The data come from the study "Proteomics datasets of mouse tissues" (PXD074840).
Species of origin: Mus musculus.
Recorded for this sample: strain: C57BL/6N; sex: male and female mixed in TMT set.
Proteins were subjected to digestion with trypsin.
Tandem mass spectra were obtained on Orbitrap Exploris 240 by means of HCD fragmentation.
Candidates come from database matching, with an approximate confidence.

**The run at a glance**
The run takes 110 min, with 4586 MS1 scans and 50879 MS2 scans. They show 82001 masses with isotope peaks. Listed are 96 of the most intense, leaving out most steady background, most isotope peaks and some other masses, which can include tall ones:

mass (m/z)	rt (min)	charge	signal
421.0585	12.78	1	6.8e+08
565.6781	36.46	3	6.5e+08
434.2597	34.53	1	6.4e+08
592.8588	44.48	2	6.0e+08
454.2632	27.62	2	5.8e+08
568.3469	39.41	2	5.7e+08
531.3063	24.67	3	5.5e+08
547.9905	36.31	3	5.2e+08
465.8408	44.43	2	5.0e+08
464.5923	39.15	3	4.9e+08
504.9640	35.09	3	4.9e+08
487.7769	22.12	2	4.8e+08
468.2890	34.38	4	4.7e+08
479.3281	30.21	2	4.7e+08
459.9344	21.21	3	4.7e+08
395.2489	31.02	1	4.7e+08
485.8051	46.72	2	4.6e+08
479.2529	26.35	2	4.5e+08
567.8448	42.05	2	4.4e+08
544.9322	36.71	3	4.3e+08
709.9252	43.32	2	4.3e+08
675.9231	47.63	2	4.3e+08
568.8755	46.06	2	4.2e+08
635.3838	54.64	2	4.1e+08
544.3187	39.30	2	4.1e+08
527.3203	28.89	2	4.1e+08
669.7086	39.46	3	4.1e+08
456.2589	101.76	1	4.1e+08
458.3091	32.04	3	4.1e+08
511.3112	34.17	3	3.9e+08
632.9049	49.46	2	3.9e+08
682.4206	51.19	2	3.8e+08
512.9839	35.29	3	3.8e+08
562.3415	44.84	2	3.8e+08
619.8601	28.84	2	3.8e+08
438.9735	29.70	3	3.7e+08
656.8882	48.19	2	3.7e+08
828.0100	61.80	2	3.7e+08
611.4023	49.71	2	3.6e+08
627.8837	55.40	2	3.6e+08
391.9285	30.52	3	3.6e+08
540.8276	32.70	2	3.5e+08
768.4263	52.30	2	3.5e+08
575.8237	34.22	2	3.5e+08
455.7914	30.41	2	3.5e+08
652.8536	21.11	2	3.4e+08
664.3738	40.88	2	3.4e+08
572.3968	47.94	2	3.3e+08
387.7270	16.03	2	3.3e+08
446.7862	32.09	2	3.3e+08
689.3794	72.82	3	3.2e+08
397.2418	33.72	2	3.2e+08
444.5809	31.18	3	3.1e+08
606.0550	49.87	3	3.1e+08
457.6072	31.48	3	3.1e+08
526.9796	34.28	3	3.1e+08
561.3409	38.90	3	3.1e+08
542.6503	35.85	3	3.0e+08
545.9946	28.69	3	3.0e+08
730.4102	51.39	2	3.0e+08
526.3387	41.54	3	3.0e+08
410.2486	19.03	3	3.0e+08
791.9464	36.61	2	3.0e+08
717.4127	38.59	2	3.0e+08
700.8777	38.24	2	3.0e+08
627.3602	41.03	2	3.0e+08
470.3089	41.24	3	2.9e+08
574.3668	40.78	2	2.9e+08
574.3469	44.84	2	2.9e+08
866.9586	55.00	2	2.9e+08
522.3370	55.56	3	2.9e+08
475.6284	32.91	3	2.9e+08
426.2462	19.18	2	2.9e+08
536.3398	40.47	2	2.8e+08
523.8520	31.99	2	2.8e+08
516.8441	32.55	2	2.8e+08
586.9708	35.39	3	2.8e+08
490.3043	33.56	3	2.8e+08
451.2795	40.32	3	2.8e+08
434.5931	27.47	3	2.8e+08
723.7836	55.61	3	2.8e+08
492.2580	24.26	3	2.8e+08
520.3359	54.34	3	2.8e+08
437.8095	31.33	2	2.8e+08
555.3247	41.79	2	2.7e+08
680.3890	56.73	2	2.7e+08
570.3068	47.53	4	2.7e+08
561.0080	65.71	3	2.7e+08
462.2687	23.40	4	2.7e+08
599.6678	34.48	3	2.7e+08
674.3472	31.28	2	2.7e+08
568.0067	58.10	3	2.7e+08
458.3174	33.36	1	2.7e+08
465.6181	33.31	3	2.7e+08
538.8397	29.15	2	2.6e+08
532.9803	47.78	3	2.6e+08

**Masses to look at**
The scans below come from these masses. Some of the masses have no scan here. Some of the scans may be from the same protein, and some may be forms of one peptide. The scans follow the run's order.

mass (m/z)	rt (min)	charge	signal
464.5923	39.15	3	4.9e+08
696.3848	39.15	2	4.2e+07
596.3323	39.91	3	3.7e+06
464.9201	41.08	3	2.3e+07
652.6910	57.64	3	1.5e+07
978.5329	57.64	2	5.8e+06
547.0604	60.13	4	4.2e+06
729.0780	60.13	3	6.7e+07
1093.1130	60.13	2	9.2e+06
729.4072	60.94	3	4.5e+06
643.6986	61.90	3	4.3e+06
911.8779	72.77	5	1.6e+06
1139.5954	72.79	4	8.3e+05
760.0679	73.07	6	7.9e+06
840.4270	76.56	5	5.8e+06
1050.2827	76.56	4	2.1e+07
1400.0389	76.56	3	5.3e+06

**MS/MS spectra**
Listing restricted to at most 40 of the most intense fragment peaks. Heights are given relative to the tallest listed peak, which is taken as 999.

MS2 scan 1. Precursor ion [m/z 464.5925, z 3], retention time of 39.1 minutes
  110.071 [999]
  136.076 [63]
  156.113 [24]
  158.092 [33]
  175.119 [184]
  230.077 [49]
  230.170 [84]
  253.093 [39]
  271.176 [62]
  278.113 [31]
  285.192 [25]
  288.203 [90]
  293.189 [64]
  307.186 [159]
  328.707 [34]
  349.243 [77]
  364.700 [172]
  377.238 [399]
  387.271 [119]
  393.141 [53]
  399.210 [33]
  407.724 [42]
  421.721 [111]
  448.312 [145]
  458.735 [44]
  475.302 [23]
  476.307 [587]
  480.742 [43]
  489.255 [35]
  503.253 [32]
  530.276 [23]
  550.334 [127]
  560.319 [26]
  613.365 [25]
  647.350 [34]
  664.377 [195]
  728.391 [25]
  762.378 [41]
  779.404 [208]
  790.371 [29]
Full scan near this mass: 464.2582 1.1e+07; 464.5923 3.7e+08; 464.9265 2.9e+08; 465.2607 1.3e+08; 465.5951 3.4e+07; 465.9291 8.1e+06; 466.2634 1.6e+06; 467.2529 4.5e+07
Call: [TMT6plex]-FVHDNYVIR
Estimated confidence: 0.99
Other candidates: none
Ions assigned: 110.07 is immonium H; 136.08 is immonium Y; 158.09 is y1-NH3+; 175.12 is y1+; 230.08 is internal DN; 230.17 is tag ion; 253.09 is internal HD; 271.18 is y2-NH3+; 278.11 is internal NY; 288.20 is y2+; 307.19 is b3++; 349.24 is a1+; 364.70 is b4++; 377.24 is b1+; 387.27 is y3+; 393.14 is internal DNY; 421.72 is b5++; 448.31 is a2+; 458.74 is y7++; 476.31 is b2+; 503.25 is b6++; 550.33 is y4+; 613.37 is b3+; 647.35 is y5-NH3+; 664.38 is y5+; 728.39 is b4+; 762.38 is y6-NH3+; 779.40 is y6+

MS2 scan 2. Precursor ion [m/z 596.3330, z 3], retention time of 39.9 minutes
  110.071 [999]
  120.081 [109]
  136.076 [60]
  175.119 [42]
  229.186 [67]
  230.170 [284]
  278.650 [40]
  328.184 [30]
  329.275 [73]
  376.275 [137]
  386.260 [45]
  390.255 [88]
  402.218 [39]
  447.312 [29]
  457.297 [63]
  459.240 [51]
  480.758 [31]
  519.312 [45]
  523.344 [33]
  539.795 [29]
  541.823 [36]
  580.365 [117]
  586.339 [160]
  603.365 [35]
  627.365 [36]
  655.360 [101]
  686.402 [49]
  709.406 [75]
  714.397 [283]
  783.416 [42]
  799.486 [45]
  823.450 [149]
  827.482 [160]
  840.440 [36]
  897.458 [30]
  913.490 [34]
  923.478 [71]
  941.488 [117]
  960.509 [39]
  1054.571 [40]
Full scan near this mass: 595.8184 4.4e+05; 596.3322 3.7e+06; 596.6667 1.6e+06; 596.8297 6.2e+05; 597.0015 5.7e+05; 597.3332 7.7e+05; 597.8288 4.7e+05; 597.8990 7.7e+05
Call: [TMT6plex]-GVAEQLHNEGFK[TMT6plex]
Estimated confidence: 0.99
Other candidates: none
Ions assigned: 110.07 is immonium H; 120.08 is immonium F; 230.17 is tag ion; 376.28 is y1+; 386.26 is b2+; 457.30 is b3+; 480.76 is y6++; 523.34 is y2+; 539.80 is b8++; 580.37 is y3+; 586.34 is b4+; 686.40 is a5+; 709.41 is y4+; 714.40 is b5+; 799.49 is a6+; 823.45 is y5+; 827.48 is b6+; 960.51 is y6+

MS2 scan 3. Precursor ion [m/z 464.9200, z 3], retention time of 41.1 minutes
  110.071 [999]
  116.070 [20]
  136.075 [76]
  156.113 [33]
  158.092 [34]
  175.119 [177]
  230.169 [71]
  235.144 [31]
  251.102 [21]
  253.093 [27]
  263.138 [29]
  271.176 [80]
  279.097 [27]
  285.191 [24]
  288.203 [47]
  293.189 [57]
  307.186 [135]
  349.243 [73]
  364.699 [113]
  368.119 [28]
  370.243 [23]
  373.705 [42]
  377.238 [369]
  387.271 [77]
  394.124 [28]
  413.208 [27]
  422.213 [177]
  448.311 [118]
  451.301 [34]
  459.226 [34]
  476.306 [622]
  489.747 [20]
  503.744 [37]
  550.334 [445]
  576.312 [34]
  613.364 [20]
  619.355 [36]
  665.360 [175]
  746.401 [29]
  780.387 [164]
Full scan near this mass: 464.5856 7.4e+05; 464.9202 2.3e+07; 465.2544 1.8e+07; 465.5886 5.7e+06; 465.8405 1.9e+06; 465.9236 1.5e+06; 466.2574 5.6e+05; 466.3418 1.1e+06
Compared with scan 1, the neutral mass is about 0.98 Da heavier. Recurring here: that scan's b2+, b3+, b3++, b4++, y1+, y2+, y3+ and y4+. Moved by the same mass, divided by the ion's charge: that scan's b5++ to 422.21, b6++ to 503.74, y5+ to 665.36, y6+ to 780.39, y7++ to 459.23.
Call: [TMT6plex]-FVHDN[Deamidated]YVIR
Estimated confidence: 0.99
Other candidates: none
Ions assigned: 110.07 is immonium H; 136.08 is immonium Y; 158.09 is y1-NH3+; 175.12 is y1+; 230.17 is tag ion; 235.14 is internal YV-CO; 251.10 is internal N[Deamidated]Y-CO; 253.09 is internal HD; 263.14 is internal YV; 271.18 is y2-NH3+; 279.10 is internal N[Deamidated]Y; 288.20 is y2+; 307.19 is b3++; 349.24 is a1+; 364.70 is b4++; 368.12 is internal HDN[Deamidated]; 370.24 is y3-NH3+; 377.24 is b1+; 387.27 is y3+; 394.12 is internal DN[Deamidated]Y; 413.21 is b5-H2O++; 422.21 is b5++; 448.31 is a2+; 459.23 is y7++; 476.31 is b2+; 503.74 is b6++; 550.33 is y4+; 613.36 is b3+; 665.36 is y5+; 780.39 is y6+

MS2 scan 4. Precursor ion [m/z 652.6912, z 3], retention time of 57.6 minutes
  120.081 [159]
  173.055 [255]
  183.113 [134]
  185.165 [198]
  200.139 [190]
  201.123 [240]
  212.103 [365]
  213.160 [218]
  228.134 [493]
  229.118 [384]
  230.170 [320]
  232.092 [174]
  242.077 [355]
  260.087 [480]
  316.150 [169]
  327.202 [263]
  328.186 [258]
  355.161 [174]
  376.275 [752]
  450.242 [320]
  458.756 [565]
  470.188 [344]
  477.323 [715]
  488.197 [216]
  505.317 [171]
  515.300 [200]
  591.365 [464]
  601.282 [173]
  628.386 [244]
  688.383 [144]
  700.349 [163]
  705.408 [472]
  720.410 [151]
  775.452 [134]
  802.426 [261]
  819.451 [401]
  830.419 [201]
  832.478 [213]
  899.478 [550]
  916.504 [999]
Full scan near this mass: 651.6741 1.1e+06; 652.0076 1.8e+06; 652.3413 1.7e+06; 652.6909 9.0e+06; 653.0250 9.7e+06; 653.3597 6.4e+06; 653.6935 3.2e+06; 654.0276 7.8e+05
Call: DGSIDLVINLPNNNTK[TMT6plex]
Estimated confidence: 0.99
Other candidates: none
Ions assigned: 173.06 is b2+; 183.11 is internal SI-H2O; 185.17 is internal LV-CO; 200.14 is internal IN-CO; 201.12 is internal SI; 212.10 is internal PN; 213.16 is internal LV; 228.13 is internal IN; 229.12 is internal ID; 230.17 is tag ion; 232.09 is a3+; 242.08 is b3-H2O+; 260.09 is b3+; 316.15 is internal SID; 327.20 is internal VIN; 328.19 is internal DLV; 355.16 is b4-H2O+; 376.28 is y1+; 450.24 is y6-NH3++; 458.76 is y6++; 470.19 is b5-H2O+; 477.32 is y2+; 488.20 is b5+; 515.30 is y7++; 591.37 is y3+; 601.28 is b6+; 688.38 is y4-NH3+; 700.35 is b7+; 705.41 is y4+; 802.43 is y5-NH3+; 819.45 is y5+; 899.48 is y6-NH3+; 916.50 is y6+

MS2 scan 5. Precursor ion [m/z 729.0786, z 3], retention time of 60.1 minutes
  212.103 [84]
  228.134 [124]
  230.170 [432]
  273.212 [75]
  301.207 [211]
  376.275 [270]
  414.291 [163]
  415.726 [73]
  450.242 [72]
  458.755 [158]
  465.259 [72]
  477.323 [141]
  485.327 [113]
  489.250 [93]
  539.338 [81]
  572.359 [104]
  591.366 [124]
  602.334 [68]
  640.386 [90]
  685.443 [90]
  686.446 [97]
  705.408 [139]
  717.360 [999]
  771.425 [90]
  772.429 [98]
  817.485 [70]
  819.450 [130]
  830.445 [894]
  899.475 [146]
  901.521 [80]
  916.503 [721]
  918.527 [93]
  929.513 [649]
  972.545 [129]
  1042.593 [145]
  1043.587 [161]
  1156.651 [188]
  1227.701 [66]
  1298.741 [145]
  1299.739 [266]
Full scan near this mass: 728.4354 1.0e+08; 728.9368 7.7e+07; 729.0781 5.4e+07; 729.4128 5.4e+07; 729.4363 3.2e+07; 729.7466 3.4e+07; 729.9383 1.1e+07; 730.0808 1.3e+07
Relative to scan 4, this peptide measures about 229.16 Da heavier. Recurring here: that scan's y1+, y2+, y3+, y4+, y5+, y6+ and y6++. Moved by the same mass: that scan's b3+ to 489.25, b5+ to 717.36, b6+ to 830.45, b7+ to 929.51.
Call: [TMT6plex]-DGSIDLVINLPNNNTK[TMT6plex]
Estimated confidence: 0.99
Other candidates: none
Ions assigned: 212.10 is internal PN; 228.13 is internal IN; 230.17 is tag ion; 376.28 is y1+; 450.24 is y6-NH3++; 458.76 is y6++; 477.32 is y2+; 489.25 is b3+; 591.37 is y3+; 602.33 is b4+; 705.41 is y4+; 717.36 is b5+; 819.45 is y5+; 830.45 is b6+; 899.48 is y6-NH3+; 901.52 is a7+; 916.50 is y6+; 929.51 is b7+; 1042.59 is b8+

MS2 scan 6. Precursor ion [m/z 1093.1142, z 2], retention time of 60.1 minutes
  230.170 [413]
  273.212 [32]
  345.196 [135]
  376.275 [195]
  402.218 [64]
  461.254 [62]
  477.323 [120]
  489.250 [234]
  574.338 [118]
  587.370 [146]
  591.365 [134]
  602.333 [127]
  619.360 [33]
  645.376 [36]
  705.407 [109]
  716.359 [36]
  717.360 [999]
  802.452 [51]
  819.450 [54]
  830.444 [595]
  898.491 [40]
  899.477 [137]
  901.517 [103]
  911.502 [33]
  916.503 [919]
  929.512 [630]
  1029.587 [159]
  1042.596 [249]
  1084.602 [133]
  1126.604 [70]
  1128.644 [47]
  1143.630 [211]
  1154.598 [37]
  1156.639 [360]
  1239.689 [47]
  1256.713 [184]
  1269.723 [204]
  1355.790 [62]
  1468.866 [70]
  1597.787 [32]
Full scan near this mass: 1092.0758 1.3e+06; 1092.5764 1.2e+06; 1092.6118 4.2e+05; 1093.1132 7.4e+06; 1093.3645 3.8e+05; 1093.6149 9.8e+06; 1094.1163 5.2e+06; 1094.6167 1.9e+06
Same neutral mass as scan 5, in a different charge state and at about the same time. Shared peaks include scan 5's b7+, b8+, y1+, y2+, y3+, y4+, y5+ and y6+.
Call: [TMT6plex]-DGSIDLVINLPNNNTK[TMT6plex]
Estimated confidence: 0.99
Other candidates: none
Ions assigned: 230.17 is tag ion; 345.20 is b1+; 376.28 is y1+; 402.22 is b2+; 461.25 is a3+; 477.32 is y2+; 489.25 is b3+; 574.34 is y3-NH3+; 591.37 is y3+; 602.33 is b4+; 705.41 is y4+; 717.36 is b5+; 802.45 is a6+; 819.45 is y5+; 830.44 is b6+; 898.49 is y6-H2O+; 899.48 is y6-NH3+; 901.52 is a7+; 911.50 is b7-H2O+; 916.50 is y6+; 929.51 is b7+; 1029.59 is y7+; 1042.60 is b8+; 1084.60 is p-NH3++; 1126.60 is y8-NH3+; 1128.64 is a9+; 1143.63 is y8+; 1156.64 is b9+; 1239.69 is y9-NH3+; 1256.71 is y9+; 1269.72 is b10+; 1355.79 is y10+; 1468.87 is y11+

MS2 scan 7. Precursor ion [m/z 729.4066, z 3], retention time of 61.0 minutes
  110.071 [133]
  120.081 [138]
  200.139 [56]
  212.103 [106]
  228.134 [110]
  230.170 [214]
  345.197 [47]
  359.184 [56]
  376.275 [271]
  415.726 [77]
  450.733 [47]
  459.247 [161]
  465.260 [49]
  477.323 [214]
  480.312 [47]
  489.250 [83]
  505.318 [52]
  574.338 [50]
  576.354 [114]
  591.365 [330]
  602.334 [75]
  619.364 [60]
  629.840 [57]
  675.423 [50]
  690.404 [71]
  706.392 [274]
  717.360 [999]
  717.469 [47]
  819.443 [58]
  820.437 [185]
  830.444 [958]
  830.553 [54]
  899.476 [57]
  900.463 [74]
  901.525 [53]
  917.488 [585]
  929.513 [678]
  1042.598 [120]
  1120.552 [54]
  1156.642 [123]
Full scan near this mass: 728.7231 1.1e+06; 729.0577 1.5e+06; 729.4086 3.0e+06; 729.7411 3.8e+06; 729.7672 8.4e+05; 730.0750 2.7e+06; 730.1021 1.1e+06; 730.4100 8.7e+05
Relative to scan 5, the neutral mass is about 0.98 Da heavier. The peaks in common include scan 5's b4+, b5+, b6+, b7+, b8+, y1+, y2+ and y3+. Moved by the same mass, divided by the ion's charge: that scan's y4+ to 706.39, y5+ to 820.44, y6+ to 917.49, y6++ to 459.25.
Call: [TMT6plex]-DGSIDLVINLPNN[Deamidated]NTK[TMT6plex]
Estimated confidence: 0.98
Other candidates: none
Ions assigned: 200.14 is internal IN-CO; 212.10 is internal PN; 228.13 is internal IN; 230.17 is tag ion; 345.20 is b1+; 376.28 is y1+; 450.73 is y6-NH3++; 459.25 is y6++; 477.32 is y2+; 489.25 is b3+; 574.34 is y3-NH3+; 591.37 is y3+; 602.33 is b4+; 706.39 is y4+; 717.36 is b5+; 820.44 is y5+; 830.44 is b6+; 899.48 is y6-H2O+; 900.46 is y6-NH3+; 917.49 is y6+; 929.51 is b7+; 1042.60 is b8+; 1156.64 is b9+

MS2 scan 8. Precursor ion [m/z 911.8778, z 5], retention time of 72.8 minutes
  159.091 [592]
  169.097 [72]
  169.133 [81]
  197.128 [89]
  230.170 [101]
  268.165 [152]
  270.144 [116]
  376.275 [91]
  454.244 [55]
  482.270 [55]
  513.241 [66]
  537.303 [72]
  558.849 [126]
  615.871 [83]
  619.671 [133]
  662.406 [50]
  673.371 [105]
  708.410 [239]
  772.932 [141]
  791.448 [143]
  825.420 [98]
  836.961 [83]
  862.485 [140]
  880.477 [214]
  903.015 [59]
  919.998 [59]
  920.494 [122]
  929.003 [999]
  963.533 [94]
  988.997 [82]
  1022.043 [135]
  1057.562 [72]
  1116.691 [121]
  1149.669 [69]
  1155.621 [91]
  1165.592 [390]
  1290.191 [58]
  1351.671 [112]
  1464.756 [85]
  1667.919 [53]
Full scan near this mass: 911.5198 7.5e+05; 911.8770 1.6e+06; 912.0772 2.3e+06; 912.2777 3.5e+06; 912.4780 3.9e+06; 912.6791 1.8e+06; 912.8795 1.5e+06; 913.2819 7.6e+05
Call: [TMT6plex]-LFATEATSDWLNANNVPATPVAWPSQEGQNPSLSSIRK[TMT6plex]
Estimated confidence: 0.99
Other candidates: none
Ions assigned: 159.09 is immonium W; 169.10 is internal PA; 169.13 is internal VP-CO; 197.13 is internal VP; 230.17 is tag ion; 268.17 is internal VPA; 270.14 is internal PAT; 376.28 is y1+; 454.24 is internal PVAW; 537.30 is internal PATPVA; 558.85 is y8++; 615.87 is y9++; 619.67 is y15+++; 662.41 is b4+; 708.41 is y11++; 772.93 is y12++; 791.45 is b5+; 836.96 is y13++; 862.49 is b6+; 880.48 is y14++; 920.00 is y15-H2O++; 920.49 is y15-NH3++; 929.00 is y15++; 963.53 is b7+; 1022.04 is y16++; 1057.56 is y17++; 1116.69 is y8+; 1155.62 is y19++; 1165.59 is b9+; 1290.19 is y22++; 1351.67 is b10+; 1464.76 is b11+

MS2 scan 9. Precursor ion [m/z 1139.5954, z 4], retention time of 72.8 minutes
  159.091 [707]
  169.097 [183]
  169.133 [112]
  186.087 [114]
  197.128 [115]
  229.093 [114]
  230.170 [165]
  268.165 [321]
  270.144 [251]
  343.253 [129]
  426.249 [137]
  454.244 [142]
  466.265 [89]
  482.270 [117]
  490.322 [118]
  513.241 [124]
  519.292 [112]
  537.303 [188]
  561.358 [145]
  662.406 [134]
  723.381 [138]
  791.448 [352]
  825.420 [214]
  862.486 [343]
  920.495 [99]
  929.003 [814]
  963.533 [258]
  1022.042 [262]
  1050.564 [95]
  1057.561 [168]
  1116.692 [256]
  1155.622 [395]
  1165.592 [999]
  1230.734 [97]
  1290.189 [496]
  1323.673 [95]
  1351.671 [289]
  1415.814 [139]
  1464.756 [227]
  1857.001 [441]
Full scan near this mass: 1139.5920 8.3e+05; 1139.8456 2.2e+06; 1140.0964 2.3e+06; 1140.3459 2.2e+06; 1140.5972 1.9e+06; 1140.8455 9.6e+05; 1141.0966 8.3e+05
Same neutral mass as scan 8, in a different charge state and at about the same time. The peaks in common include that scan's b10+, b11+, y8+, y15++, y16++, y17++, y19++ and y22++.
Call: [TMT6plex]-LFATEATSDWLNANNVPATPVAWPSQEGQNPSLSSIRK[TMT6plex]
Estimated confidence: 0.99
Other candidates: none
Ions assigned: 159.09 is immonium W; 169.10 is internal PA; 169.13 is internal VP-CO; 186.09 is internal NA; 197.13 is internal VP; 229.09 is internal NN; 230.17 is tag ion; 268.17 is internal VPA; 270.14 is internal PAT; 343.25 is b1+; 454.24 is internal PVAW; 466.27 is internal PATPV; 490.32 is b2+; 537.30 is internal PATPVA; 561.36 is b3+; 662.41 is b4+; 791.45 is b5+; 862.49 is b6+; 920.50 is y15-NH3++; 929.00 is y15++; 963.53 is b7+; 1022.04 is y16++; 1050.56 is b8+; 1057.56 is y17++; 1116.69 is y8+; 1155.62 is y19++; 1165.59 is b9+; 1230.73 is y9+; 1290.19 is y22++; 1323.67 is a10+; 1351.67 is b10+; 1415.81 is y11+; 1464.76 is b11+; 1857.00 is y15+

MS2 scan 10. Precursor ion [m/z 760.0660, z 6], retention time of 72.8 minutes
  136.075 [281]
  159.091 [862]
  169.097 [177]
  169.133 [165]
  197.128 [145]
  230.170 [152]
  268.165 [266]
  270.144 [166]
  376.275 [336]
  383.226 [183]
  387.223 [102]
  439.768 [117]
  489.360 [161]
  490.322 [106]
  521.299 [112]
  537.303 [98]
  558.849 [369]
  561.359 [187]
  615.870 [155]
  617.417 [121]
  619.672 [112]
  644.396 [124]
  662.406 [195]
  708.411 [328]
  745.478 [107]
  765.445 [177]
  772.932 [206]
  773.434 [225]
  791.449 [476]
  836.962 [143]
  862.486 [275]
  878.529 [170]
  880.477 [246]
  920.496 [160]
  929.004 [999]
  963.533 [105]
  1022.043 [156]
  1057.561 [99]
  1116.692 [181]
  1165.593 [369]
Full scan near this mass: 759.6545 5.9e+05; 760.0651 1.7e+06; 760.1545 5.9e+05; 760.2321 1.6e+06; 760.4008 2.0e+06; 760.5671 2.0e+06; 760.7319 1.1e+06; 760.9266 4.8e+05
The same neutral mass as scan 9, at another charge and at about the same time. Shared peaks include that scan's b5+, b6+, b7+, b9+, y8+, y15++, y16++ and y17++.
Call: [TMT6plex]-LFATEATSDWLNANNVPATPVAWPSQEGQNPSLSSIRK[TMT6plex]
Estimated confidence: 0.90
Other candidates: none
Ions assigned: 159.09 is immonium W; 169.10 is internal PA; 169.13 is internal VP-CO; 197.13 is internal VP; 230.17 is tag ion; 268.17 is internal VPA; 270.14 is internal PAT; 376.28 is y1+; 490.32 is b2+; 537.30 is internal PATPVA; 558.85 is y8++; 561.36 is b3+; 615.87 is y9++; 619.67 is y15+++; 644.40 is b4-H2O+; 662.41 is b4+; 708.41 is y11++; 772.93 is y12++; 773.43 is b5-H2O+; 791.45 is b5+; 836.96 is y13++; 862.49 is b6+; 880.48 is y14++; 920.50 is y15-NH3++; 929.00 is y15++; 963.53 is b7+; 1022.04 is y16++; 1057.56 is y17++; 1116.69 is y8+; 1165.59 is b9+
Looks chimeric with: [TMT6plex]-HGLEVIYMIEPIDEYC[Carbamidomethyl]VQQLK[TMT6plex], charge 4, m/z 759.65; its peaks: 489.36 is y2+; 617.42 is y3+; 745.48 is y4+; 765.45 is b5+; 878.53 is b6+

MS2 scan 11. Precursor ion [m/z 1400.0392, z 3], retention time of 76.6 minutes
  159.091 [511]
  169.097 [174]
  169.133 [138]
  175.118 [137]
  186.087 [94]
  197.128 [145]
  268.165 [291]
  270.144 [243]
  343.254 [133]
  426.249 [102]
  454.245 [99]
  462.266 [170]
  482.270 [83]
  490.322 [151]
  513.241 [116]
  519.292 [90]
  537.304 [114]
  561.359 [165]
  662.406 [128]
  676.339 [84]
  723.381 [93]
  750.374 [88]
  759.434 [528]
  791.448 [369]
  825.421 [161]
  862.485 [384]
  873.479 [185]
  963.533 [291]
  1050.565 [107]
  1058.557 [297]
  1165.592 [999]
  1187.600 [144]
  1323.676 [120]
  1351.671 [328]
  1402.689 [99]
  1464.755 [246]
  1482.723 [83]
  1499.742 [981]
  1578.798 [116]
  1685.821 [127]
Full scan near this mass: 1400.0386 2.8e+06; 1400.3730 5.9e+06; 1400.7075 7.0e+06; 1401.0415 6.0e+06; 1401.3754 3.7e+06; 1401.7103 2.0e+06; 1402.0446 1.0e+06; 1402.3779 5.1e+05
Compared with scan 10, the neutral mass is about 357.26 Da lighter. Shared peaks include scan 10's b2+, b3+, b4+, b5+, b6+, b7+ and b9+. Moved by the same mass, divided by the ion's charge: that scan's y8+ to 759.43 (y7+ here), y15++ to 750.37 (y14++ here).
Call: [TMT6plex]-LFATEATSDWLNANNVPATPVAWPSQEGQNPSLSSIR
Estimated confidence: 0.99
Other candidates: none
Ions assigned: 159.09 is immonium W; 169.10 is internal PA; 169.13 is internal VP-CO; 175.12 is y1+; 186.09 is internal NA; 197.13 is internal VP; 268.17 is internal VPA; 270.14 is internal PAT; 343.25 is b1+; 454.25 is internal PVAW; 462.27 is y4+; 490.32 is b2+; 537.30 is internal PATPVA; 561.36 is b3+; 662.41 is b4+; 750.37 is y14++; 759.43 is y7+; 791.45 is b5+; 862.49 is b6+; 873.48 is y8+; 963.53 is b7+; 1050.57 is b8+; 1058.56 is y10+; 1165.59 is b9+; 1187.60 is y11+; 1323.68 is a10+; 1351.67 is b10+; 1402.69 is y13+; 1464.76 is b11+; 1482.72 is y14-NH3+; 1499.74 is y14+; 1578.80 is b12+; 1685.82 is y15+

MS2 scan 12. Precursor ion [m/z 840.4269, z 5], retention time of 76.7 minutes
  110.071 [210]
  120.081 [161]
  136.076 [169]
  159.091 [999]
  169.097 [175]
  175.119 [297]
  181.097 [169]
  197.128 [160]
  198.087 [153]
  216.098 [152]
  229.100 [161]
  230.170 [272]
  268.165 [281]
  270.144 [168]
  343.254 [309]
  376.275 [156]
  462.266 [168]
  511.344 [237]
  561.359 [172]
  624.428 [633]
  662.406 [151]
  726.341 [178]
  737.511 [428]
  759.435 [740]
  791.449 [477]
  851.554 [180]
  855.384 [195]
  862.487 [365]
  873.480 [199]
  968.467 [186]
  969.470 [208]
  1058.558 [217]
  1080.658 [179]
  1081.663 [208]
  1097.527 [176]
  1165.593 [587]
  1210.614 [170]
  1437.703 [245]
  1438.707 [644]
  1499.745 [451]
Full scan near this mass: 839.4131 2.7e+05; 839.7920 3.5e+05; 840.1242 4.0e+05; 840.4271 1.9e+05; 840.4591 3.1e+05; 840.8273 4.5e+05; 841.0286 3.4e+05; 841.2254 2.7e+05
The same neutral mass as scan 11, in a different charge state and at about the same time. Recurring here: that scan's b6+, b9+, y1+, y4+, y7+, y8+, y10+ and y14+.
Call: [TMT6plex]-LFATEATSDWLNANNVPATPVAWPSQEGQNPSLSSIR
Estimated confidence: 0.90
Other candidates: none
Ions assigned: 120.08 is immonium F; 159.09 is immonium W; 169.10 is internal PA; 175.12 is y1+; 197.13 is internal VP; 198.09 is internal SQ-H2O; 216.10 is internal SQ; 230.17 is tag ion; 268.17 is internal VPA; 270.14 is internal PAT; 343.25 is b1+; 462.27 is y4+; 561.36 is b3+; 662.41 is b4+; 759.44 is y7+; 791.45 is b5+; 862.49 is b6+; 873.48 is y8+; 1058.56 is y10+; 1165.59 is b9+; 1499.75 is y14+
Looks chimeric with: [TMT6plex]-IPALLNTQPMLQLEYTATDR, charge 3, m/z 839.79; its peaks: 511.34 is b3+; 624.43 is b4+; 726.34 is y6+; 737.51 is b5+; 851.55 is b6+; 855.38 is y7+; 968.47 is y8+; 1080.66 is b8+; 1437.70 is y12+

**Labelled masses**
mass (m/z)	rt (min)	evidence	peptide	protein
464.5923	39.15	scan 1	[TMT6plex]-FVHDNYVIR	Cps1
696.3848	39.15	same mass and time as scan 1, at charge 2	[TMT6plex]-FVHDNYVIR	Cps1
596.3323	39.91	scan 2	[TMT6plex]-GVAEQLHNEGFK[TMT6plex]	Cps1
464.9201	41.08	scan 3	[TMT6plex]-FVHDN[Deamidated]YVIR	Cps1
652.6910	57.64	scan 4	DGSIDLVINLPNNNTK[TMT6plex]	Cps1
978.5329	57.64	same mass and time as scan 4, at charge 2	DGSIDLVINLPNNNTK[TMT6plex]	Cps1
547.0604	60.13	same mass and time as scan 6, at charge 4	[TMT6plex]-DGSIDLVINLPNNNTK[TMT6plex]	Cps1
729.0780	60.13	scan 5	[TMT6plex]-DGSIDLVINLPNNNTK[TMT6plex]	Cps1
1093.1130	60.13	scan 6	[TMT6plex]-DGSIDLVINLPNNNTK[TMT6plex]	Cps1
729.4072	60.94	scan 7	[TMT6plex]-DGSIDLVINLPNN[Deamidated]NTK[TMT6plex]	Cps1
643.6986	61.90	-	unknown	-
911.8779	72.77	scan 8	[TMT6plex]-LFATEATSDWLNANNVPATPVAWPSQEGQNPSLSSIRK[TMT6plex]	Cps1
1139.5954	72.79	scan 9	[TMT6plex]-LFATEATSDWLNANNVPATPVAWPSQEGQNPSLSSIRK[TMT6plex]	Cps1
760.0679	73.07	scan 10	[TMT6plex]-LFATEATSDWLNANNVPATPVAWPSQEGQNPSLSSIRK[TMT6plex]	Cps1
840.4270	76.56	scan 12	[TMT6plex]-LFATEATSDWLNANNVPATPVAWPSQEGQNPSLSSIR	Cps1
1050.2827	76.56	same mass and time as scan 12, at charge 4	[TMT6plex]-LFATEATSDWLNANNVPATPVAWPSQEGQNPSLSSIR	Cps1
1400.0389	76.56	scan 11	[TMT6plex]-LFATEATSDWLNANNVPATPVAWPSQEGQNPSLSSIR	Cps1

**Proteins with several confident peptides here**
- Scans 1, 2, 3, 4, 5, 6, 7, 8, 9, 10, 11 and 12: 5 peptides of Carbamoyl-phosphate synthase [ammonia], mitochondrial (Cps1, Q8C196). These scans cover residues 1376-1425 and 1429-1453 of its 1500 residues.